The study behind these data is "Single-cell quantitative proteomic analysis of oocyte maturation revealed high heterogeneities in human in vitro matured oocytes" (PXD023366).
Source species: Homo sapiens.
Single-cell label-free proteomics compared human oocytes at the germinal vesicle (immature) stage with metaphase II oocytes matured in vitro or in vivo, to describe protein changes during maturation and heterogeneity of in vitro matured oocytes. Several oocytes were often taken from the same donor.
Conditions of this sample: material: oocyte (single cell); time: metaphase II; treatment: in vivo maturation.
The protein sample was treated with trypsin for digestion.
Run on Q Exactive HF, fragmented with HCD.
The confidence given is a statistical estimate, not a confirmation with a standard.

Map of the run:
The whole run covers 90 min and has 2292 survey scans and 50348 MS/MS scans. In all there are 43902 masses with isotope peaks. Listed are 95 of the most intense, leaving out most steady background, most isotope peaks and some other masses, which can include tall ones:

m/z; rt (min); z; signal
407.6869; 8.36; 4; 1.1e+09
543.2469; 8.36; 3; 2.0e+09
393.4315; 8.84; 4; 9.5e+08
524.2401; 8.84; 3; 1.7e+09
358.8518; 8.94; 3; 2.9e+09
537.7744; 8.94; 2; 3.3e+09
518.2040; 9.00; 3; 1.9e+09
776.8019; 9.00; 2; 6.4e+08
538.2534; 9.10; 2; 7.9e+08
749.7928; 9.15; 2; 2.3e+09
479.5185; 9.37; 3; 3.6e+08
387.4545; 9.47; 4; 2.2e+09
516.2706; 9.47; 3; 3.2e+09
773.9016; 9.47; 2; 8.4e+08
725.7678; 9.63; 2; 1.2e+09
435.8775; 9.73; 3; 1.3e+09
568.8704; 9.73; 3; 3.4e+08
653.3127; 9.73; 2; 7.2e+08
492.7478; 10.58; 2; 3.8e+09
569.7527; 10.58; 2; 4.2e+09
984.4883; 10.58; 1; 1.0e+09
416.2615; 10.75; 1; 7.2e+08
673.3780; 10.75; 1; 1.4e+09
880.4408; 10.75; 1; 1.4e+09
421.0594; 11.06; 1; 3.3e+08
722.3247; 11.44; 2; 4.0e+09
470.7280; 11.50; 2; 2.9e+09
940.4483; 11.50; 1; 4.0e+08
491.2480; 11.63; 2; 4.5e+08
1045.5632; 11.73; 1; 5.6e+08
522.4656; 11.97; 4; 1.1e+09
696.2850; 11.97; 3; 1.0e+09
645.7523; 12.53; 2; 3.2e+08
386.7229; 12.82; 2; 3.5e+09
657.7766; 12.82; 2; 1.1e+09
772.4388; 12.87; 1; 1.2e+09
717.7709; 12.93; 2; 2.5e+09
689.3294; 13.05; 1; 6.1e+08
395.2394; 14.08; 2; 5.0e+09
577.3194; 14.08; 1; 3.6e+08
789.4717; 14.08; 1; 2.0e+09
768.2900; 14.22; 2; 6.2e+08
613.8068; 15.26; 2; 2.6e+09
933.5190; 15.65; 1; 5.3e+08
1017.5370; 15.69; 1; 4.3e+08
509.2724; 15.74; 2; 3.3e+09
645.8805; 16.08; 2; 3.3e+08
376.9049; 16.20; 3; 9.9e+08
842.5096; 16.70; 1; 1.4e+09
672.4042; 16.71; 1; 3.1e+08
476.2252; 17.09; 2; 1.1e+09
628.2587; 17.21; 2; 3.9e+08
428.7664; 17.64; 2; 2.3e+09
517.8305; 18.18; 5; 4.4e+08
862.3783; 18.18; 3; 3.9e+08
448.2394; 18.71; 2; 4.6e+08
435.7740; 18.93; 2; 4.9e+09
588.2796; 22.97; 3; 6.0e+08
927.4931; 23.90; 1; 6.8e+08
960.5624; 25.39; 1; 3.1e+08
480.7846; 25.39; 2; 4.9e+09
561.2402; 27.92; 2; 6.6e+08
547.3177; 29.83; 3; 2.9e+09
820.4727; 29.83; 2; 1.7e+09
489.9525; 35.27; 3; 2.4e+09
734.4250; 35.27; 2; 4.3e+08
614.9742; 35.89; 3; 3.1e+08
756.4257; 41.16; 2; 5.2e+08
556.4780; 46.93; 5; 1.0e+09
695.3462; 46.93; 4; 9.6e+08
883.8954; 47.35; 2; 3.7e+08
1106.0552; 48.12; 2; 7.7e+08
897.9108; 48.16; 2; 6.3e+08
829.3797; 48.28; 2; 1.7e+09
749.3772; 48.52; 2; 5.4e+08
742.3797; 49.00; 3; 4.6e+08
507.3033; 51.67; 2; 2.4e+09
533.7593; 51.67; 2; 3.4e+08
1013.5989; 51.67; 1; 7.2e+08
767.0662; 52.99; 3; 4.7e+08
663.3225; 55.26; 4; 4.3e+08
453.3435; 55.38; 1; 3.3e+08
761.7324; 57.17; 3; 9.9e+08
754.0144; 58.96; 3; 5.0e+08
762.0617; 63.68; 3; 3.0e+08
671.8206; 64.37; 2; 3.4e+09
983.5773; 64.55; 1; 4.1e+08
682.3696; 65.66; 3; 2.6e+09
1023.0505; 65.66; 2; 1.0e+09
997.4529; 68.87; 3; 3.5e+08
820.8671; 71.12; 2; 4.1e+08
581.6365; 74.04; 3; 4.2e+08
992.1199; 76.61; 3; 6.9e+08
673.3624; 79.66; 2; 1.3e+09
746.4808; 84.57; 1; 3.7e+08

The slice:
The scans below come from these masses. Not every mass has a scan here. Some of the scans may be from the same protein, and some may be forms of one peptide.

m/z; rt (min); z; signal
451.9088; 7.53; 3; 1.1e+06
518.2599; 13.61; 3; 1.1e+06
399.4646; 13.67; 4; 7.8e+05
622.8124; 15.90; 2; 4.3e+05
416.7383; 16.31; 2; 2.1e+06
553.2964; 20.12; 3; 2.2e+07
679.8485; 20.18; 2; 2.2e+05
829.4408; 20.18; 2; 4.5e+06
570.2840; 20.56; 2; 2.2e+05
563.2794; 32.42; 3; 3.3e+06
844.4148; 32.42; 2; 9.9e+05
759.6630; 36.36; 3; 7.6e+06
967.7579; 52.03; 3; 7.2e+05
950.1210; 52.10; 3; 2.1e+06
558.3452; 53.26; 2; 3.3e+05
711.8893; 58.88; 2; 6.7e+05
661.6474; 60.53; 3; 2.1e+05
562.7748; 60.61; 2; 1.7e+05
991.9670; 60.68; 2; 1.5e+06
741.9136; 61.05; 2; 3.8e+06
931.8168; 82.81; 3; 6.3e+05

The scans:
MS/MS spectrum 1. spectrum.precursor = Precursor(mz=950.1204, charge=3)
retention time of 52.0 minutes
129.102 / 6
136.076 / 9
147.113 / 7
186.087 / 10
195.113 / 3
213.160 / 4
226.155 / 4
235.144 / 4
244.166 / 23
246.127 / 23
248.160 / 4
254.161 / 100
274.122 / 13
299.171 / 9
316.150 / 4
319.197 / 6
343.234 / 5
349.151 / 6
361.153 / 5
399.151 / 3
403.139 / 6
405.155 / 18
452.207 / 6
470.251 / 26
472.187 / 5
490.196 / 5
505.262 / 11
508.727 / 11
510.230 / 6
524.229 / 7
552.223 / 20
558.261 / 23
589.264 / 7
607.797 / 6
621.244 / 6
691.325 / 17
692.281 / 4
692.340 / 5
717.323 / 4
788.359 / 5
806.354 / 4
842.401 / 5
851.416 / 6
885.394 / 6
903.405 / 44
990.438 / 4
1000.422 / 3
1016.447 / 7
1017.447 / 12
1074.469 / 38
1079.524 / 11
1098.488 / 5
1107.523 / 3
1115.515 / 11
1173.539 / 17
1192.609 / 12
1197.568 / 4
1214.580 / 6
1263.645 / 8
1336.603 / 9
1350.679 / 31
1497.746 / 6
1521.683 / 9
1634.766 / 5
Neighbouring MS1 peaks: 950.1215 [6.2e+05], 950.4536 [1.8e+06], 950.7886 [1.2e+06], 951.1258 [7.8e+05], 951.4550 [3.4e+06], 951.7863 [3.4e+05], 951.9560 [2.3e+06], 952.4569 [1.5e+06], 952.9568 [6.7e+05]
Leading candidate: C(cam)ISEVQANNVVLGQYVGNPDGEGEATK
How sure: 0.99
Lower-ranked matches: none
Assigned peaks: 129.10 [y1-H2O] | 136.08 [immonium Y] | 147.11 [y1] | 186.09 [int(AN)] | 213.16 [int(VL)] | 246.13 [a2] | 248.16 [y2] | 274.12 [b2] | 299.17 [int(VQA)] | 316.15 [int(SEV)] | 319.20 [y3] | 349.15 [int(GQY)] | 361.15 [b3] | 399.15 [int(PDGE)] | 452.21 [y9++] | 472.19 [b4-H2O] | 490.20 [b4] | 505.26 [y5] | 589.26 [b5] | 691.33 [y7] | 717.32 [b6] | 788.36 [b7] | 806.35 [y8] | 903.41 [y9] | 1000.42 [y10-NH3] | 1016.45 [b9] | 1017.45 [y10] | 1074.47 [y11] | 1098.49 [b10-NH3] | 1115.52 [b10] | 1173.54 [y12] | 1214.58 [b11] | 1336.60 [y13] | 1521.68 [y15] | 1634.77 [y16]

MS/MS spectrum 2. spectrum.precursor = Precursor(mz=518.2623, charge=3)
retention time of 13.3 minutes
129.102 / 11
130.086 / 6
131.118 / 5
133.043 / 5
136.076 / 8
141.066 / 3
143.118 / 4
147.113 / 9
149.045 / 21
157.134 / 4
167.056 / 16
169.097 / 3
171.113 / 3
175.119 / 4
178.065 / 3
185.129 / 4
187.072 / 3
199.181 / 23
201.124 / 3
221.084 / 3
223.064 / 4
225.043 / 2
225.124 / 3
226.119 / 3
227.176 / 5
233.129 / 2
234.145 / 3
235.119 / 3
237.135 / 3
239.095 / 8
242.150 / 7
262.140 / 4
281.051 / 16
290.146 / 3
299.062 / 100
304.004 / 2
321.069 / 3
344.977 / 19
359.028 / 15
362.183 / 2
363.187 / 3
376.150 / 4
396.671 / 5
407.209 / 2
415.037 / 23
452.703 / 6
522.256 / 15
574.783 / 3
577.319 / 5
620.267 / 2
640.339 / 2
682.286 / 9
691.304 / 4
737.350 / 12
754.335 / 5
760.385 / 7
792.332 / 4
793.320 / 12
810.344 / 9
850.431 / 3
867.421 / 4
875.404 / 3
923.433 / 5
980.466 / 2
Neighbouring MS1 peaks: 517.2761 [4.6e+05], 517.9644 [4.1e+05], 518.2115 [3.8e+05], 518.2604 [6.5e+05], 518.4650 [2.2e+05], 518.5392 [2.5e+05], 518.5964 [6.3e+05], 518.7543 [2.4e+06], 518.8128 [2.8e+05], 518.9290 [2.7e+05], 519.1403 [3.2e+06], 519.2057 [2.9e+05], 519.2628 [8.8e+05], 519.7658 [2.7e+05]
Leading candidate: LQYPAGYPSDKEGK
How sure: 0.90
Lower-ranked matches: none
Assigned peaks: 129.10 [y1-H2O] | 130.09 [y1-NH3] | 136.08 [immonium Y] | 147.11 [y1] | 225.12 [b2-NH3] | 242.15 [b2] | 574.78 [y11++] | 760.39 [y7] | 980.47 [y9]

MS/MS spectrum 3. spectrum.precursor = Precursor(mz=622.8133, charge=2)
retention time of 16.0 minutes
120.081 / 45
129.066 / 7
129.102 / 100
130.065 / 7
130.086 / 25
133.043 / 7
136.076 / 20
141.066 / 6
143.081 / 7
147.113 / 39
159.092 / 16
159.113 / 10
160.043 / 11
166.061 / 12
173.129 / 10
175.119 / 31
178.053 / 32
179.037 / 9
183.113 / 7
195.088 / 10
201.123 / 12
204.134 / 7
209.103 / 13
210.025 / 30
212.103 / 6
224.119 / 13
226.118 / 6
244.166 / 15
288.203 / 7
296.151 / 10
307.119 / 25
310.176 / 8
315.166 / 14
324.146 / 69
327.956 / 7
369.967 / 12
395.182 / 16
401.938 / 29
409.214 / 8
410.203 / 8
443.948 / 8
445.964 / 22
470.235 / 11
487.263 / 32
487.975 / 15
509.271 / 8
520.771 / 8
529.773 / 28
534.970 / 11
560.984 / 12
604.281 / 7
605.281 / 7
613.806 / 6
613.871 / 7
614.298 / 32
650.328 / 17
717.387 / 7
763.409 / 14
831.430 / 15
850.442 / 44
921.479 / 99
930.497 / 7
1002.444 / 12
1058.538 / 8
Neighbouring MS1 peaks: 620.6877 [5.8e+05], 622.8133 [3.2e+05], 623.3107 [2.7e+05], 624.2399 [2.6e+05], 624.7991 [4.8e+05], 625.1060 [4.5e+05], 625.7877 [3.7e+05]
Leading candidate: WHASLYPASGR
How sure: 0.99
Lower-ranked matches: none
Assigned peaks: 136.08 [immonium Y] | 159.09 [immonium W] | 175.12 [y1] | 296.15 [a2] | 324.15 [b2] | 395.18 [b3] | 470.24 [y5-NH3] | 487.26 [y5] | 520.77 [y10-H2O++] | 529.77 [y10++] | 613.81 [p-H2O++] | 614.30 [p-NH3++] | 650.33 [y6] | 763.41 [y7] | 850.44 [y8] | 921.48 [y9] | 1058.54 [y10]

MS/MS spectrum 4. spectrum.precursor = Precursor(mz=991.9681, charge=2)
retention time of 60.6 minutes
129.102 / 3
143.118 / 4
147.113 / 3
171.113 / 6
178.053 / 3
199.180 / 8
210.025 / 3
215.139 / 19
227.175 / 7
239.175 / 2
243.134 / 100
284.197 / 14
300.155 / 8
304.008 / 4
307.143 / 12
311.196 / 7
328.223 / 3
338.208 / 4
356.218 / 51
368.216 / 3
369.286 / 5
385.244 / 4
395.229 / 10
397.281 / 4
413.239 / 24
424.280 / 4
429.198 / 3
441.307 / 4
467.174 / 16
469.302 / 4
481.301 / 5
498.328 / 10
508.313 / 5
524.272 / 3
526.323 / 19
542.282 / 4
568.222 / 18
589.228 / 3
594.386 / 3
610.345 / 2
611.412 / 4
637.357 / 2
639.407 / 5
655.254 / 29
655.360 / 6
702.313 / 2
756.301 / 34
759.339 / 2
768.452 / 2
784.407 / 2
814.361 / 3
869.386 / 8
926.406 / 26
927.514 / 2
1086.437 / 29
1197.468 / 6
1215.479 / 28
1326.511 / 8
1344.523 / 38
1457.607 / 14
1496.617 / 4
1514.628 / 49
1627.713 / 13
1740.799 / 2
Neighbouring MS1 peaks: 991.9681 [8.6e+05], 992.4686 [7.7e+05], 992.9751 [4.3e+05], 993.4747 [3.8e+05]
Leading candidate: LEILGLEEC(cam)GLTSTC(cam)C(cam)K
How sure: 0.99
Lower-ranked matches: none
Assigned peaks: 129.10 [y1-H2O] | 143.12 [int(LG-CO)] | 147.11 [y1] | 171.11 [int(LG)] | 199.18 [int(IL-CO)] | 215.14 [a2] | 227.18 [int(IL)] | 243.13 [b2] | 284.20 [int(ILG)] | 300.16 [int(GLE)] | 307.14 [y2] | 328.22 [a3] | 338.21 [b3-H2O] | 356.22 [b3] | 397.28 [int(ILGL)] | 413.24 [int(EILG)] | 429.20 [int(GLEE)] | 441.31 [a4] | 467.17 [y3] | 469.30 [b4] | 498.33 [a5] | 508.31 [b5-H2O] | 526.32 [b5] | 568.22 [y4] | 611.41 [a6] | 639.41 [b6] | 655.25 [y5] | 756.30 [y6] | 768.45 [b7] | 814.36 [y14++] | 869.39 [y7] | 926.41 [y8] | 1086.44 [y9] | 1197.47 [y10-H2O] | 1215.48 [y10] | 1326.51 [y11-H2O] | 1344.52 [y11] | 1457.61 [y12] | 1496.62 [y13-H2O] | 1514.63 [y13] | 1627.71 [y14] | 1740.80 [y15]

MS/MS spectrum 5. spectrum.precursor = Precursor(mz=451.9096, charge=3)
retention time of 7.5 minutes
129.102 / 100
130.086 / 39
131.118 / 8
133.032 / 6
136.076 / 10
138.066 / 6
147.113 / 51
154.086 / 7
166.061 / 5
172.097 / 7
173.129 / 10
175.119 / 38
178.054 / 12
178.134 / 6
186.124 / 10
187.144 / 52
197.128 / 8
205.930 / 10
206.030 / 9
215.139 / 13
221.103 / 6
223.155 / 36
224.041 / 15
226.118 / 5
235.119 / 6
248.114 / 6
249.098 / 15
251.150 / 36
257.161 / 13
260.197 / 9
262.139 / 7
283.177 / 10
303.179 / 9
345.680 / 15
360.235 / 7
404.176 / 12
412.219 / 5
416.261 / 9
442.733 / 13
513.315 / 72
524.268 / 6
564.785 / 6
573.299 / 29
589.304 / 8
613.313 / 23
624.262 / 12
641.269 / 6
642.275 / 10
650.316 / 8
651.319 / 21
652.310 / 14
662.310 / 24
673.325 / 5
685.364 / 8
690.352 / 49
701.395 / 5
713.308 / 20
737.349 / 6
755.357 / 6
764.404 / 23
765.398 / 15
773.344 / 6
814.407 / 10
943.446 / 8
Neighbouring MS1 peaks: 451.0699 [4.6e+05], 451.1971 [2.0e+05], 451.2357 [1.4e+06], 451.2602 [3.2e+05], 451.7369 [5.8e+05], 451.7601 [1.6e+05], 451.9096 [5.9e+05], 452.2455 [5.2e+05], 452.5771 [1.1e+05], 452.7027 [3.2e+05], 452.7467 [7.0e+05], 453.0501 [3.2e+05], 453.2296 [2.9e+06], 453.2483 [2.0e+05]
Leading candidate: KPGKEEGDPLQR
How sure: 0.99
Lower-ranked matches: none
Assigned peaks: 175.12 [y1] | 257.16 [y4++] | 283.18 [b3] | 303.18 [y2] | 416.26 [y3] | 513.32 [y4] | 564.79 [y10++] | 613.31 [y11++] | 685.36 [y6] | 814.41 [y7] | 943.45 [y8]

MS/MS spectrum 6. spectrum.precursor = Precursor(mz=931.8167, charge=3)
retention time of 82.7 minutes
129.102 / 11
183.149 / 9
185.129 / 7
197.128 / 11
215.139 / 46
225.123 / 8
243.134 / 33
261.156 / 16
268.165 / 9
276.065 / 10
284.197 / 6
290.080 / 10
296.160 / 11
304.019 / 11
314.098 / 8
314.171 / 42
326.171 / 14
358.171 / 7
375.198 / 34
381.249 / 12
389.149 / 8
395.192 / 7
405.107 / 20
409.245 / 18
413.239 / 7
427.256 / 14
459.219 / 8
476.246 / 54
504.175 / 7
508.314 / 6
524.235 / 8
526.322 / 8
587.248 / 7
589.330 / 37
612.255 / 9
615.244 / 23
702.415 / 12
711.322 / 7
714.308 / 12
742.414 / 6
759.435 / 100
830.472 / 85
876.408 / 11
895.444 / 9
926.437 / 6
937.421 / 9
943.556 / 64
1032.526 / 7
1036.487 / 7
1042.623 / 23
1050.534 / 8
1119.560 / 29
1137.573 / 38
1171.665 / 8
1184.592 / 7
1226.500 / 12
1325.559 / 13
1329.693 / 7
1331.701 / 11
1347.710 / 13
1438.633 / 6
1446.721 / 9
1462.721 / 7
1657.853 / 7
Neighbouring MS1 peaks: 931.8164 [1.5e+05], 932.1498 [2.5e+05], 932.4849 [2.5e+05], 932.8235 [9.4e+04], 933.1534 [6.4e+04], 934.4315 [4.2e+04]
Leading candidate: ELALVNC(cam)HLSPIDC(cam)EVLAGLLTNNK
How sure: 0.99
Lower-ranked matches: none
Assigned peaks: 129.10 [y1-H2O] | 185.13 [int(LA)] | 215.14 [a2] | 225.12 [b2-H2O] | 243.13 [b2] | 261.16 [y2] | 276.07 [int(DC(cam))] | 284.20 [int(ALV)] | 290.08 [int(C(cam)E)] | 296.16 [b3-H2O] | 314.17 [b3] | 326.17 [int(PID)] | 358.17 [y3-NH3] | 375.20 [y3] | 389.15 [int(IDC(cam))] | 405.11 [int(DC(cam)E)] | 409.25 [b4-H2O] | 413.24 [int(EVLA)] | 427.26 [b4] | 459.22 [y4-NH3] | 476.25 [y4] | 504.18 [int(DC(cam)EV)] | 508.31 [b5-H2O] | 526.32 [b5] | 589.33 [y5] | 615.24 [int(PIDC(cam)E)] | 702.42 [y6] | 714.31 [int(PIDC(cam)EV)] | 742.41 [y7-NH3] | 759.44 [y7] | 830.47 [y8] | 876.41 [b15++] | 943.56 [y9] | 1032.53 [b9-H2O] | 1042.62 [y10] | 1050.53 [b9] | 1119.56 [b10-H2O] | 1137.57 [b10] | 1171.67 [y11] | 1329.69 [b12-H2O] | 1331.70 [y12] | 1347.71 [b12] | 1446.72 [y13]

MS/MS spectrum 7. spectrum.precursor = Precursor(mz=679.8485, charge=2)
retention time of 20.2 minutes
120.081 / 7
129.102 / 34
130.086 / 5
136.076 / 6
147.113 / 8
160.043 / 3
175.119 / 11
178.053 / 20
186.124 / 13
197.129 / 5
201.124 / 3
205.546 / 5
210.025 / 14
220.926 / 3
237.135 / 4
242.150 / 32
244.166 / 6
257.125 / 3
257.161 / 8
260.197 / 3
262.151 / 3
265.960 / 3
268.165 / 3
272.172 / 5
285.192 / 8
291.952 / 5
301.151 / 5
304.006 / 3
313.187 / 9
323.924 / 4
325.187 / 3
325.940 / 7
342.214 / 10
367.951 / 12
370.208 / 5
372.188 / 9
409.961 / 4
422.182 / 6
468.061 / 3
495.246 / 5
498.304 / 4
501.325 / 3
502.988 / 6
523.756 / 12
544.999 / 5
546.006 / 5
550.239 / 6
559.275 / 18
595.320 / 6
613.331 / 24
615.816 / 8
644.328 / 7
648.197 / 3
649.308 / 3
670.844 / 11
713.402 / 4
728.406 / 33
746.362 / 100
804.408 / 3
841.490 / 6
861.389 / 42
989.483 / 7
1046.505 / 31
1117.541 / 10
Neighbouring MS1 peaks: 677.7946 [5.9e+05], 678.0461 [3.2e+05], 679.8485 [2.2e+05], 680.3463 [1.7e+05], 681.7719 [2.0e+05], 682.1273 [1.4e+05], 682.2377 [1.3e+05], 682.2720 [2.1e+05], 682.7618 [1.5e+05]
Leading candidate: AGLAGKDPVQC(cam)SR
How sure: 0.99
Lower-ranked matches: none
Assigned peaks: 175.12 [y1] | 186.12 [int(GK)] | 197.13 [int(PV)] | 242.15 [b3] | 257.16 [int(AGK)] | 262.15 [y2] | 285.19 [a4] | 301.15 [int(GKD)] | 313.19 [b4] | 325.19 [int(PVQ)] | 342.21 [a5] | 370.21 [b5] | 372.19 [int(AGKD)] | 422.18 [y3] | 495.25 [y8++] | 498.30 [b6] | 523.76 [y9++] | 550.24 [y4] | 559.28 [y10++] | 595.32 [b7-H2O] | 613.33 [b7] | 615.82 [y11++] | 644.33 [y12++] | 649.31 [y5] | 670.84 [p-H2O++] | 746.36 [y6] | 861.39 [y7] | 989.48 [y8] | 1046.51 [y9] | 1117.54 [y10]

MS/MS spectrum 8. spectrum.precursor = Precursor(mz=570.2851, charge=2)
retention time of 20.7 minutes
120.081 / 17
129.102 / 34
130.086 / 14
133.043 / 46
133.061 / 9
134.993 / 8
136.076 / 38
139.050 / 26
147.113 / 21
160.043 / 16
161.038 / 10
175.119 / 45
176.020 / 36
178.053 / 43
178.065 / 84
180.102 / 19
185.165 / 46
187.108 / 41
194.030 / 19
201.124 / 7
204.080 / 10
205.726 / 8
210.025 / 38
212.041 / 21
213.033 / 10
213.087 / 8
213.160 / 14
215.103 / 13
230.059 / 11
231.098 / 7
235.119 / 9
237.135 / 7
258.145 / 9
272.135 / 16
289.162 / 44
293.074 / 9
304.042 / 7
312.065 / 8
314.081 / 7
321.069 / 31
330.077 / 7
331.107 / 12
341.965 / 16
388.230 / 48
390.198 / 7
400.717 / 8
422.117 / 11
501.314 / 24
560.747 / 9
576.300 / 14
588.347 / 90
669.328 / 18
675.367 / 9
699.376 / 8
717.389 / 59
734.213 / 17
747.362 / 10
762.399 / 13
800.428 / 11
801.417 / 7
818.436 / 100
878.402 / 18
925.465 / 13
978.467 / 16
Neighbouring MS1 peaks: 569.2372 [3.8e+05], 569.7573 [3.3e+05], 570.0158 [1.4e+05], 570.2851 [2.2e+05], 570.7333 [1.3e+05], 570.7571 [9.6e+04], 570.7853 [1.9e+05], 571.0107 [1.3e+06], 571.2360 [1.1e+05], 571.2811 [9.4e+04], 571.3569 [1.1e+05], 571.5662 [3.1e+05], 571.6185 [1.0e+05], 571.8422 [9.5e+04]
Leading candidate: DVYSVSVDQK
How sure: 0.90
Lower-ranked matches: none
Assigned peaks: 129.10 [y1-H2O] | 130.09 [y1-NH3] | 136.08 [immonium Y] | 147.11 [y1] | 187.11 [a2] | 215.10 [b2] | 258.15 [y2-NH3] | 390.20 [y3] | 576.30 [y5] | 675.37 [y6] | 762.40 [y7] | 925.47 [y8]
Probable co-eluting peptide: C(cam)C(cam)TESLVNR (2+, m/z 569.76): 175.12 [y1] | 289.16 [y2] | 321.07 [b2] | 388.23 [y3] | 422.12 [b3] | 501.31 [y4] | 588.35 [y5] | 717.39 [y6] | 818.44 [y7] | 978.47 [y8]

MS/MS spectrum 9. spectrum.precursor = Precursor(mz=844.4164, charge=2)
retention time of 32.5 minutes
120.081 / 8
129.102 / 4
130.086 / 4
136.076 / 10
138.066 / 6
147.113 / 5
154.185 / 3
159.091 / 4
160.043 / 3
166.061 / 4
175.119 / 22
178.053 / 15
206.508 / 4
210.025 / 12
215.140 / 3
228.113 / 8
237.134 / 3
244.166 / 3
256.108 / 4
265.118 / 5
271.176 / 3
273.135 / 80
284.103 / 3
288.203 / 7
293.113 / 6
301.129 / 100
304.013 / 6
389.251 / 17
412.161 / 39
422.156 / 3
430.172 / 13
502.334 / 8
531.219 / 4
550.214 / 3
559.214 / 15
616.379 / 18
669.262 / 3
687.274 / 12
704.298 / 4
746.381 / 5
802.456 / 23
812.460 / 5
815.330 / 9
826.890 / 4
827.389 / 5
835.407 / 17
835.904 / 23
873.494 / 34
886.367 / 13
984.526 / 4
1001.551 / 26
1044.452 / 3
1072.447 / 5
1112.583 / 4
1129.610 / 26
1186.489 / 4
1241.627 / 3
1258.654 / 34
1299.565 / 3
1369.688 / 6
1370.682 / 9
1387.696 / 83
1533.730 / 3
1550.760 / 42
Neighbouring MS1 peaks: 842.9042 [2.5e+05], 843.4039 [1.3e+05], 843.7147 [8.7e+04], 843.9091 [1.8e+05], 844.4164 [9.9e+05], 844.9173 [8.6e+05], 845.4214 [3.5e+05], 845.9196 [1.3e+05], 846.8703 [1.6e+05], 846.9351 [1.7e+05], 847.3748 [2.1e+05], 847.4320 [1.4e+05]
Leading candidate: HYEEQQAWNITLR
How sure: 0.99
Lower-ranked matches: none
Assigned peaks: 136.08 [immonium Y] | 159.09 [immonium W] | 175.12 [y1] | 215.14 [int(IT)] | 265.12 [int(YE-CO)] | 271.18 [y2-NH3] | 273.14 [a2] | 288.20 [y2] | 293.11 [int(YE)] | 301.13 [b2] | 389.25 [y3] | 412.16 [b3-H2O] | 422.16 [int(YEE)] | 430.17 [b3] | 502.33 [y4] | 531.22 [a4] | 550.21 [int(YEEQ)] | 559.21 [b4] | 616.38 [y5] | 669.26 [b5-H2O] | 687.27 [b5] | 802.46 [y6] | 815.33 [b6] | 835.41 [p-H2O++] | 835.90 [p-NH3++] | 873.49 [y7] | 886.37 [b7] | 984.53 [y8-NH3] | 1001.55 [y8] | 1044.45 [a8] | 1072.45 [b8] | 1112.58 [y9-NH3] | 1129.61 [y9] | 1186.49 [b9] | 1241.63 [y10-NH3] | 1258.65 [y10] | 1299.57 [b10] | 1369.69 [y11-H2O] | 1370.68 [y11-H2O isotope] | 1387.70 [y11] | 1533.73 [y12-NH3] | 1550.76 [y12]

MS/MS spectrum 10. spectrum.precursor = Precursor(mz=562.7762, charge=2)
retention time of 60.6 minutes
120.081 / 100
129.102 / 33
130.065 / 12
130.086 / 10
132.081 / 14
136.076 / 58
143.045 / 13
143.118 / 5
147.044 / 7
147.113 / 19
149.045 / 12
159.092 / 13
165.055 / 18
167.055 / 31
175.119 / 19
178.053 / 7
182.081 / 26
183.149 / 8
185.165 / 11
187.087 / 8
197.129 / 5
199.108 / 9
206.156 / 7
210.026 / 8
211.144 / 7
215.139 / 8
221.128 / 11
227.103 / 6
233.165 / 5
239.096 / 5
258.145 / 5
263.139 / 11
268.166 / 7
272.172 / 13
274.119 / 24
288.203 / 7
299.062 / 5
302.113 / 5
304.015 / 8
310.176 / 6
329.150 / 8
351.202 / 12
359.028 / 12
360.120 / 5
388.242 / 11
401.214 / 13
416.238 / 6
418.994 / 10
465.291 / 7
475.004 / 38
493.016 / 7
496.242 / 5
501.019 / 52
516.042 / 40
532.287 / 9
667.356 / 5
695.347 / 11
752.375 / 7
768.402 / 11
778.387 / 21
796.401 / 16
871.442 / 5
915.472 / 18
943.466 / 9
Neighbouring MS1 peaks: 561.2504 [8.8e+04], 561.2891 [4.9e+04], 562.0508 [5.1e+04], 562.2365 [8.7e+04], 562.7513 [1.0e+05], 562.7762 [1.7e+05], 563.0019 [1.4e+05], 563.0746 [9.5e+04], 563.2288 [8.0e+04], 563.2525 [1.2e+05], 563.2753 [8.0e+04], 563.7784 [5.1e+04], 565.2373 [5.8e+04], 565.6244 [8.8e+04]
Leading candidate: DRFLYTFY
How sure: 0.60
Lower-ranked matches: none
Assigned peaks: 120.08 [immonium F] | 136.08 [immonium Y] | 182.08 [y1] | 329.15 [y2] | 532.29 [b4] | 667.36 [a5] | 695.35 [b5] | 768.40 [a6] | 778.39 [b6-H2O] | 796.40 [b6] | 915.47 [a7] | 943.47 [b7]

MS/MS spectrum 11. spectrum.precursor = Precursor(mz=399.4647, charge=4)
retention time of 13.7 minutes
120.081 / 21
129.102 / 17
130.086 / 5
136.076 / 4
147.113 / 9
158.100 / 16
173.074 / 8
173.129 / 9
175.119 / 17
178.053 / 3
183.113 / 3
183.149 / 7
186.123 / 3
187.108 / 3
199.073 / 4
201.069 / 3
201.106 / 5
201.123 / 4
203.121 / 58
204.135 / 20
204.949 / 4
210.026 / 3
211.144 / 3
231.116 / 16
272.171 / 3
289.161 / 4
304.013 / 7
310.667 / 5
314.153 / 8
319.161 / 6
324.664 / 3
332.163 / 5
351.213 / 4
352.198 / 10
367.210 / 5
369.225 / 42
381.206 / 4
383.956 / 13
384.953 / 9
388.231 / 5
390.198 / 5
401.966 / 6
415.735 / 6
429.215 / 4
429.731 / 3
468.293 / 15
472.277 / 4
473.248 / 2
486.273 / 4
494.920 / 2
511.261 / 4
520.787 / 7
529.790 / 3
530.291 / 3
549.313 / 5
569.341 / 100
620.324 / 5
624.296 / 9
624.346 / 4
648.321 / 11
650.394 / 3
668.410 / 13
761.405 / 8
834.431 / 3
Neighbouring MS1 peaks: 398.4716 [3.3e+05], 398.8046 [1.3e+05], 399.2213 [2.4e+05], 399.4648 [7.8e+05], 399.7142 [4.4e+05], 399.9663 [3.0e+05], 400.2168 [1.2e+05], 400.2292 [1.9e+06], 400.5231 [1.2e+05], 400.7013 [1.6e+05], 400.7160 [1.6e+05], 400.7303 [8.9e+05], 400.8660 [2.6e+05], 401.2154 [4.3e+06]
Leading candidate: IERPGAHPLSFADGK
How sure: 0.99
Lower-ranked matches: none
Assigned peaks: 120.08 [immonium F] | 129.10 [y1-H2O] | 130.09 [y1-NH3] | 147.11 [y1] | 186.12 [y2-H2O] | 187.11 [y2-NH3] | 204.14 [y2] | 319.16 [y3] | 381.21 [b7++] | 390.20 [y4] | 429.73 [b8++] | 486.27 [b9++] | 520.79 [b10-H2O++] | 529.79 [b10++] | 530.29 [b10++ isotope] | 624.30 [y6] | 624.35 [b6] | 761.41 [b7] | 834.43 [y8]
Probable co-eluting peptide: MVTVPPR (2+, m/z 400.23): 175.12 [y1] | 231.12 [b2] | 272.17 [y2] | 332.16 [b3] | 369.23 [y3] | 468.29 [y4] | 569.34 [y5] | 668.41 [y6]

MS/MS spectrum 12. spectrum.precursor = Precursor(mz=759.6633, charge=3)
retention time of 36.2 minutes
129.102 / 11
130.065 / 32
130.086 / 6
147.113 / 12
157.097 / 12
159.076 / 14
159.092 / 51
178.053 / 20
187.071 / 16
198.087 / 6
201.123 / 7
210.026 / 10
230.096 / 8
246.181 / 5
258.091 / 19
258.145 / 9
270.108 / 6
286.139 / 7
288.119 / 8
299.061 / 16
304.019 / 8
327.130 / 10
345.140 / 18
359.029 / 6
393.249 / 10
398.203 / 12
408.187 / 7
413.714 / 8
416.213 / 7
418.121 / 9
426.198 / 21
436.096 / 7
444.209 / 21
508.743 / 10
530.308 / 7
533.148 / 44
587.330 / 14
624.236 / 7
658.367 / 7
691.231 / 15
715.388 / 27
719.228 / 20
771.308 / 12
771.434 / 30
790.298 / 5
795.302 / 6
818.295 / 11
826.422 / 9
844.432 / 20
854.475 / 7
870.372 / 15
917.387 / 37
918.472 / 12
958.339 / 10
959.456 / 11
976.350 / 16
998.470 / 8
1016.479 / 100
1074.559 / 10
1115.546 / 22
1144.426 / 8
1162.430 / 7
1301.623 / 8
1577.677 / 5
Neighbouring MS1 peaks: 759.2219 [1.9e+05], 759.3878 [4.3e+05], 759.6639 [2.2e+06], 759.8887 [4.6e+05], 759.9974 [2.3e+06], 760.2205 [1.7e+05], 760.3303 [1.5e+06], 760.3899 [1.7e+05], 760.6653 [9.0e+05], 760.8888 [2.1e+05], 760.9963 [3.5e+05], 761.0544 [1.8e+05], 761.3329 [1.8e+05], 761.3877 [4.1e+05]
Leading candidate: VGTGEPC(cam)C(cam)DWVGDEGAGHFVK
How sure: 0.99
Lower-ranked matches: none
Assigned peaks: 129.10 [a2] | 130.09 [y1-NH3] | 147.11 [y1] | 157.10 [b2] | 159.08 [int(GT)] | 159.09 [immonium W] | 187.07 [int(GE)] | 230.10 [int(PC(cam)-CO)] | 246.18 [y2] | 258.09 [int(PC(cam))] | 258.15 [b3] | 270.11 [int(TGE-H2O)] | 288.12 [int(TGE)] | 345.14 [int(GTGE)] | 393.25 [y3] | 413.71 [y8-H2O++] | 416.21 [a5] | 418.12 [int(PC(cam)C(cam))] | 426.20 [b5-H2O] | 436.10 [int(C(cam)C(cam)D)] | 444.21 [b5] | 508.74 [y10++] | 530.31 [y4] | 533.15 [int(PC(cam)C(cam)D)] | 587.33 [y5] | 658.37 [y6] | 715.39 [y7] | 719.23 [int(PC(cam)C(cam)DW)] | 818.30 [int(PC(cam)C(cam)DWV)] | 826.42 [y8-H2O] | 844.43 [y8] | 917.39 [y16++] | 958.34 [b9-H2O] | 959.46 [y9] | 976.35 [b9] | 998.47 [y10-H2O] | 1016.48 [y10] | 1115.55 [y11] | 1144.43 [b10-H2O] | 1162.43 [b10] | 1301.62 [y12]

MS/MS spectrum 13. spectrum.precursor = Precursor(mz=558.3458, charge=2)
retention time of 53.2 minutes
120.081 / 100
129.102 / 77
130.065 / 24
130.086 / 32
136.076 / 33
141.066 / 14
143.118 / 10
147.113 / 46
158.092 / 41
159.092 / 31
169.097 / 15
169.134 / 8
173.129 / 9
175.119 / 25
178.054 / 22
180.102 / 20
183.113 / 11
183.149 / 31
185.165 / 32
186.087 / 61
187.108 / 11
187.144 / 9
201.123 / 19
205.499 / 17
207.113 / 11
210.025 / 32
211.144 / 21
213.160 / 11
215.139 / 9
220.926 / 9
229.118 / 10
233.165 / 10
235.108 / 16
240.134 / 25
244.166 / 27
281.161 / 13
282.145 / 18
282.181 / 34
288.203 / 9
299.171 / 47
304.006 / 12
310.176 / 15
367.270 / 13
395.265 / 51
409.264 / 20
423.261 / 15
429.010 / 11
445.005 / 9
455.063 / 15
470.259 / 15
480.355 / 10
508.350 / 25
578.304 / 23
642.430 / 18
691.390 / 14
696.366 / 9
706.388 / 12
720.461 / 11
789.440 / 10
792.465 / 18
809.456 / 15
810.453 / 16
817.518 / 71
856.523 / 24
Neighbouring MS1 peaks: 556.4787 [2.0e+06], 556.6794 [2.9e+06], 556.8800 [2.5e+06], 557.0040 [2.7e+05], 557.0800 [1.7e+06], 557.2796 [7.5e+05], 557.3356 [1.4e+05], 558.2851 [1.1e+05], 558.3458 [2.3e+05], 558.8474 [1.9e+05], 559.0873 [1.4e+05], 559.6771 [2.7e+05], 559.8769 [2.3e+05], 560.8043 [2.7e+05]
Leading candidate: NALPALLIYK
How sure: 0.99
Lower-ranked matches: none
Assigned peaks: 129.10 [y1-H2O] | 130.09 [y1-NH3] | 136.08 [immonium Y] | 147.11 [y1] | 158.09 [a2] | 186.09 [b2] | 281.16 [b3-H2O] | 282.15 [b3-NH3] | 282.18 [int(ALP)] | 299.17 [b3] | 310.18 [y2] | 395.27 [int(LPAL)] | 409.26 [y7++] | 423.26 [y3] | 508.35 [int(PALLI)] | 720.46 [y6] | 817.52 [y7]

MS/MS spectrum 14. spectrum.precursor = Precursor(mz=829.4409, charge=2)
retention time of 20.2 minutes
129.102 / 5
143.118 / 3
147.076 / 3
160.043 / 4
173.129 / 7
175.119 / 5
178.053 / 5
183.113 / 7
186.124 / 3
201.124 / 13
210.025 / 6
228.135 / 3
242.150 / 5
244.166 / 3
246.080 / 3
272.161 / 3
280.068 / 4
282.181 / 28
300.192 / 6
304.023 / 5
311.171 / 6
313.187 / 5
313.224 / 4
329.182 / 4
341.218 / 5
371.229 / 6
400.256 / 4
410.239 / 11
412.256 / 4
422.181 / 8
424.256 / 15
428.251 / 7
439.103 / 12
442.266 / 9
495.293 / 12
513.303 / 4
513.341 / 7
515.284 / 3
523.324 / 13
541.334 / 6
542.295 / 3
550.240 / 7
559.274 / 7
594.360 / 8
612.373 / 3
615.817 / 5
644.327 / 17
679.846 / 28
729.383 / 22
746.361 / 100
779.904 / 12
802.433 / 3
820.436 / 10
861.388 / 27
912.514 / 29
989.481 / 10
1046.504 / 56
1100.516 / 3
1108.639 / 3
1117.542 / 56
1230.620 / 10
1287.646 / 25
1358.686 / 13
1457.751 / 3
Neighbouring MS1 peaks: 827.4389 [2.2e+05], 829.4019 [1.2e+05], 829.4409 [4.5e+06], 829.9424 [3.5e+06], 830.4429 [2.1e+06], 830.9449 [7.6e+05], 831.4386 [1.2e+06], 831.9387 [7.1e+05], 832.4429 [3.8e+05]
Relative to scan 7, this peptide measures about 299.18 Da heavier. The peaks in common include that scan's y6, y7, y8, y9, y10, y10++, y11++ and y12++. Shifted by that mass: scan 7's b3 to 541.33 (b6 here), b4 to 612.37 (b7 here), b7 to 912.51 (b10 here).
Leading candidate: VTVAGLAGKDPVQC(cam)SR
How sure: 0.99
Lower-ranked matches: none
Assigned peaks: 173.13 [a2] | 175.12 [y1] | 183.11 [b2-H2O] | 186.12 [int(GK)] | 201.12 [b2] | 228.14 [int(VQ)] | 242.15 [int(AGL)] | 272.16 [int(TVA)] | 282.18 [b3-H2O] | 300.19 [b3] | 313.19 [int(AGLA)] | 329.18 [int(TVAG)] | 341.22 [int(VAGL)] | 371.23 [b4] | 400.26 [a5] | 410.24 [b5-H2O] | 422.18 [y3] | 428.25 [b5] | 513.34 [a6] | 523.32 [b6-H2O] | 541.33 [b6] | 550.24 [y4] | 559.27 [y10++] | 594.36 [b7-H2O] | 612.37 [b7] | 615.82 [y11++] | 644.33 [y12++] | 679.85 [y13++] | 729.38 [y14++] | 746.36 [y6] | 779.90 [y15++] | 820.44 [p-H2O++] | 861.39 [y7] | 912.51 [b10] | 989.48 [y8] | 1046.50 [y9] | 1100.52 [y10-NH3] | 1108.64 [b12] | 1117.54 [y10] | 1230.62 [y11] | 1287.65 [y12] | 1358.69 [y13] | 1457.75 [y14]

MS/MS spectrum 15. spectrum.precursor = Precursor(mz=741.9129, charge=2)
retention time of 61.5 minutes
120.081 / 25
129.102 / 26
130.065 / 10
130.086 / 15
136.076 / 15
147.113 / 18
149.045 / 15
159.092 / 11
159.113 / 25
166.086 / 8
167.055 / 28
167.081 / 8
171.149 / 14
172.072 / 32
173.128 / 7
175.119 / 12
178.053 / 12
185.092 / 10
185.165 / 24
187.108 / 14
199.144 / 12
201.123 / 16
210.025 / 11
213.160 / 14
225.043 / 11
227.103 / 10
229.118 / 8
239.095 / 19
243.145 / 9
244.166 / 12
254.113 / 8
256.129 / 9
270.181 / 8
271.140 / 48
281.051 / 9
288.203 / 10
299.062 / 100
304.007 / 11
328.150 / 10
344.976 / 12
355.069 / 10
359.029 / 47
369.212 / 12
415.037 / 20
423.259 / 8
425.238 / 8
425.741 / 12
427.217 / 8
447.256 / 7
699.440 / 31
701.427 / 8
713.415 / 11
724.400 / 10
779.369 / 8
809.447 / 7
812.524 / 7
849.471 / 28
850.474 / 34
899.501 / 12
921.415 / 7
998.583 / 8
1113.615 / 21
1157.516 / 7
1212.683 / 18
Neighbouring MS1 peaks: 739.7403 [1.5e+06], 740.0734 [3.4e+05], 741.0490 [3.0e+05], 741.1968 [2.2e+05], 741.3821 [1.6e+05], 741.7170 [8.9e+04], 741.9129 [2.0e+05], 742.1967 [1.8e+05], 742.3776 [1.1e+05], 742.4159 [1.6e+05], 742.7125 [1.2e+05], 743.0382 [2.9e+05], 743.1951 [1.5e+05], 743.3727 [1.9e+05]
Leading candidate: NGVVDADIPALLGTK
How sure: 0.99
Lower-ranked matches: none
Assigned peaks: 129.10 [y1-H2O] | 130.09 [y1-NH3] | 147.11 [y1] | 172.07 [b2] | 243.15 [a3] | 254.11 [b3-NH3] | 271.14 [b3] | 699.44 [y7] | 812.52 [y8] | 998.58 [y10] | 1113.62 [y11] | 1212.68 [y12]

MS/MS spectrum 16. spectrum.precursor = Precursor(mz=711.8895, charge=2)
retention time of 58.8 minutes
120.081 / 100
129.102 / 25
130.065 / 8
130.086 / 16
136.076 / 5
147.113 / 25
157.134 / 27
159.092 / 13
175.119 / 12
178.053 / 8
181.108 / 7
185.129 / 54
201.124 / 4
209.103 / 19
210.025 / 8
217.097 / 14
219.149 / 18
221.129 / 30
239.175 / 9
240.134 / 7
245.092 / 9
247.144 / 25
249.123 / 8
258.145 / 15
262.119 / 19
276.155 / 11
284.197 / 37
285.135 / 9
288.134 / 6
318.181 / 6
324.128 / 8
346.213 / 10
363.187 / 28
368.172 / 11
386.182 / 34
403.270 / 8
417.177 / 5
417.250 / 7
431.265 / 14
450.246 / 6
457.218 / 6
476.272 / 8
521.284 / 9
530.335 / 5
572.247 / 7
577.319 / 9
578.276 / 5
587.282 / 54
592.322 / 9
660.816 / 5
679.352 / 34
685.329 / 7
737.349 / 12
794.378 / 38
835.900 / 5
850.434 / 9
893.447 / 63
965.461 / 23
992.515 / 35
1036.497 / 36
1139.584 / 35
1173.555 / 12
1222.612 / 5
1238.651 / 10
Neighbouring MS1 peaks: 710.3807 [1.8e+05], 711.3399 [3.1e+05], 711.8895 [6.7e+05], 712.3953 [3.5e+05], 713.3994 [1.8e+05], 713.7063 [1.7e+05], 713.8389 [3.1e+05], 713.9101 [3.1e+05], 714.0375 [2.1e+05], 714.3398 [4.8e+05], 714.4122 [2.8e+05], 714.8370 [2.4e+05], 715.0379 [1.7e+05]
Leading candidate: AIVFVVDSAAFQR
How sure: 0.99
Lower-ranked matches: none
Assigned peaks: 120.08 [immonium F] | 157.13 [a2] | 175.12 [y1] | 185.13 [b2] | 219.15 [int(VF-CO)] | 247.14 [int(VF)] | 284.20 [b3] | 346.21 [int(VFV)] | 403.27 [a4] | 431.27 [b4] | 450.25 [y3] | 521.28 [y4] | 530.34 [b5] | 592.32 [y5] | 679.35 [y6] | 794.38 [y7] | 893.45 [y8] | 992.52 [y9] | 1139.58 [y10] | 1238.65 [y11]

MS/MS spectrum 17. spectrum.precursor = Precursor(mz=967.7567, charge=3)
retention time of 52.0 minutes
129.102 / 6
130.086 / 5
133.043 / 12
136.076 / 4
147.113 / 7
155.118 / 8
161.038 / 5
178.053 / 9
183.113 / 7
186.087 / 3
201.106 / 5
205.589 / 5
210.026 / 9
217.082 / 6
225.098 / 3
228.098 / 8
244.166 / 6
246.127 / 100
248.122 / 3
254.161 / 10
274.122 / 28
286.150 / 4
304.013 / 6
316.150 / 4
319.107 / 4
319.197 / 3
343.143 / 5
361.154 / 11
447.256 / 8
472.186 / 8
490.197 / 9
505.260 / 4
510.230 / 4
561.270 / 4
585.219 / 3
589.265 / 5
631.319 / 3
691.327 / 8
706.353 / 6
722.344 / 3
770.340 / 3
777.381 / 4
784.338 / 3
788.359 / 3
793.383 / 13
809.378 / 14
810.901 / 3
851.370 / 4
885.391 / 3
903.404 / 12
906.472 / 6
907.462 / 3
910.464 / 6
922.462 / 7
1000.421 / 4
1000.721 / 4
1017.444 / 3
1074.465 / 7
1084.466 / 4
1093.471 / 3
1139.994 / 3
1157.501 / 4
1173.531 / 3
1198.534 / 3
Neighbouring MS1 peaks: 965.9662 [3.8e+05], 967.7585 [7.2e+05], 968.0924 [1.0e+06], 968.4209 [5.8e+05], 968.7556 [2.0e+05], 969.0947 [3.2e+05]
Leading candidate: not identified

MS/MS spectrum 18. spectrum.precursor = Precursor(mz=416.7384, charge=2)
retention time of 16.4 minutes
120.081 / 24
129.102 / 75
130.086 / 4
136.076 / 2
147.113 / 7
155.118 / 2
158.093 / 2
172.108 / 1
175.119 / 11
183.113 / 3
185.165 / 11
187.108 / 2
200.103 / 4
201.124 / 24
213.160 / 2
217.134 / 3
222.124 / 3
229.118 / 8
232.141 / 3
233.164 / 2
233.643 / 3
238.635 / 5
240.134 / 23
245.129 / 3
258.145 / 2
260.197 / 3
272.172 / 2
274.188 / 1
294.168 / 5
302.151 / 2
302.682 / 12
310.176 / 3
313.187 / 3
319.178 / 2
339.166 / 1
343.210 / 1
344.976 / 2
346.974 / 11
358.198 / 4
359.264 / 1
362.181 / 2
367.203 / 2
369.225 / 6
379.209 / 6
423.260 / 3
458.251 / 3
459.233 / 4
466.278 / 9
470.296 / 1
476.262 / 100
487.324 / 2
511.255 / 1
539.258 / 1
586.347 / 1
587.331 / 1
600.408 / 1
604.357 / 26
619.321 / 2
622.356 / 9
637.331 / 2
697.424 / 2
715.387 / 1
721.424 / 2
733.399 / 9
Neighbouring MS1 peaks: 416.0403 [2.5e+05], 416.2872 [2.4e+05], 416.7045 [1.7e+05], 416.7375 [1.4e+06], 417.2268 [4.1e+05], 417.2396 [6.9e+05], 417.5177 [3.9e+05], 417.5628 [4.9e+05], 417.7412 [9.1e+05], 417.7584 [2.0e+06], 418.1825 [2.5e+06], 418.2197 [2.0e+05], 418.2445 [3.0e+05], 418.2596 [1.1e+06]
Leading candidate: VEKPFGR
How sure: 0.99
Lower-ranked matches: none
Assigned peaks: 120.08 [immonium F] | 158.09 [y1-NH3] | 175.12 [y1] | 201.12 [a2] | 217.13 [int(PF-CO)] | 229.12 [b2] | 232.14 [y2] | 238.64 [y4++] | 240.13 [int(EK-H2O)] | 245.13 [int(PF)] | 258.15 [int(EK)] | 294.17 [y5-NH3++] | 302.15 [int(PFG)] | 302.68 [y5++] | 358.20 [y6-H2O++] | 362.18 [y3-NH3] | 367.20 [y6++] | 379.21 [y3] | 458.25 [y4-H2O] | 459.23 [y4-NH3] | 476.26 [y4] | 587.33 [y5-NH3] | 604.36 [y5] | 715.39 [y6-H2O] | 733.40 [y6]

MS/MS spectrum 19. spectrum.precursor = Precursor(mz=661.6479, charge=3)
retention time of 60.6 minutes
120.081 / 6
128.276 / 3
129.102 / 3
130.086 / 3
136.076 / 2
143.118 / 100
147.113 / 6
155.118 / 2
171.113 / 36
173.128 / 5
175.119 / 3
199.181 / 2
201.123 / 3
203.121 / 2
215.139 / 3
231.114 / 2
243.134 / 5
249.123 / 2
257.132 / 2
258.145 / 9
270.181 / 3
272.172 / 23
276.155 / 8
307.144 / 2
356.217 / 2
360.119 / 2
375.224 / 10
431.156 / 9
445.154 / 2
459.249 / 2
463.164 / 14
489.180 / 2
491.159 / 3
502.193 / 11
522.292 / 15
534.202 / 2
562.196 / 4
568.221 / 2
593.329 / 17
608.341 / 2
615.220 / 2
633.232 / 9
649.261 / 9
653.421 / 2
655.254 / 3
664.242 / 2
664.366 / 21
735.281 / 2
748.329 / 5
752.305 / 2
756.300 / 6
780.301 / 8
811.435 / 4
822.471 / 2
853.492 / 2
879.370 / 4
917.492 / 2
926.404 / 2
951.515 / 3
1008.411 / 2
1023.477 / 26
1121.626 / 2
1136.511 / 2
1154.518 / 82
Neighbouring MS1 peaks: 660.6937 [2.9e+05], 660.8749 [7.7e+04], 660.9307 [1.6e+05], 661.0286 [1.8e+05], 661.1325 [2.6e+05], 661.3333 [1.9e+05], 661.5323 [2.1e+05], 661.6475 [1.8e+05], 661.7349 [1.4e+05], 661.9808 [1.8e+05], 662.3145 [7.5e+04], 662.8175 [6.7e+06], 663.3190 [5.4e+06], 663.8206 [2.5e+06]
Same neutral mass as scan 4, at another charge and at about the same time. Shared peaks include that scan's b2, b3, y1, y2, y4, y5, y6 and y8.
Leading candidate: LEILGLEEC(cam)GLTSTC(cam)C(cam)K
How sure: 0.90
Lower-ranked matches: none
Assigned peaks: 129.10 [y1-H2O] | 130.09 [y1-NH3] | 147.11 [y1] | 215.14 [a2] | 243.13 [b2] | 307.14 [y2] | 356.22 [b3] | 568.22 [y4] | 655.25 [y5] | 756.30 [y6] | 926.40 [y8]

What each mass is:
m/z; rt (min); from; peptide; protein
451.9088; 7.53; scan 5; KPGKEEGDPLQR; BUB1B
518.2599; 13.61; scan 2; LQYPAGYPSDKEGK; UHRF2
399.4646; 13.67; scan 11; IERPGAHPLSFADGK; UHRF2
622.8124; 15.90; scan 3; WHASLYPASGR; EIF4ENIF1
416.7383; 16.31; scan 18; VEKPFGR; G6PD
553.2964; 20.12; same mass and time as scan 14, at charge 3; VTVAGLAGKDPVQC(cam)SR; PARK7
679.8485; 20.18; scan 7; AGLAGKDPVQC(cam)SR; PARK7
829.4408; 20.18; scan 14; VTVAGLAGKDPVQC(cam)SR; PARK7
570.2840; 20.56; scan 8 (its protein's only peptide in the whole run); DVYSVSVDQK; DPCD (rests on one peptide)
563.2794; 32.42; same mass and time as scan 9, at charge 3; HYEEQQAWNITLR; NLRP4
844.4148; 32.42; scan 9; HYEEQQAWNITLR; NLRP4
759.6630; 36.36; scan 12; VGTGEPC(cam)C(cam)DWVGDEGAGHFVK; PGD
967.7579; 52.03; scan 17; not assigned; -
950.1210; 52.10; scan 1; C(cam)ISEVQANNVVLGQYVGNPDGEGEATK; G6PD
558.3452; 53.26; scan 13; NALPALLIYK; PDCL
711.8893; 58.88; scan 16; AIVFVVDSAAFQR; SRPRB
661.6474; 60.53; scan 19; LEILGLEEC(cam)GLTSTC(cam)C(cam)K; NLRP4
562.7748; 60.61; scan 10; DRFLYTFY (uncertain); NLRP4, if the peptide is right
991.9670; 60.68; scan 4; LEILGLEEC(cam)GLTSTC(cam)C(cam)K; NLRP4
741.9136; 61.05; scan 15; NGVVDADIPALLGTK; NLRP4
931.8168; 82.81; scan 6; ELALVNC(cam)HLSPIDC(cam)EVLAGLLTNNK; NLRP4

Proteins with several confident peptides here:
- Scans 1 and 18: 2 peptides of Glucose-6-phosphate 1-dehydrogenase (G6PD, P11413). These scans cover residues 169-175 and 294-320 of its 515 residues.
- Scans 2 and 11: 2 peptides of E3 ubiquitin-protein ligase UHRF2 (UHRF2, Q96PU4). These scans cover residues 308-322 and 635-648 of its 802 residues.
- Scans 4, 6, 9, 15 and 19: 4 peptides of NACHT, LRR and PYD domains-containing protein 4 (NLRP4, Q96MN2). These scans cover residues 62-74, 422-436, 727-751 and 895-911 of its 994 residues. Scan 10 may belong here too.
- Scans 7 and 14: 2 peptides of Parkinson disease protein 7 (PARK7, Q99497). These scans cover residues 33-48 of its 189 residues.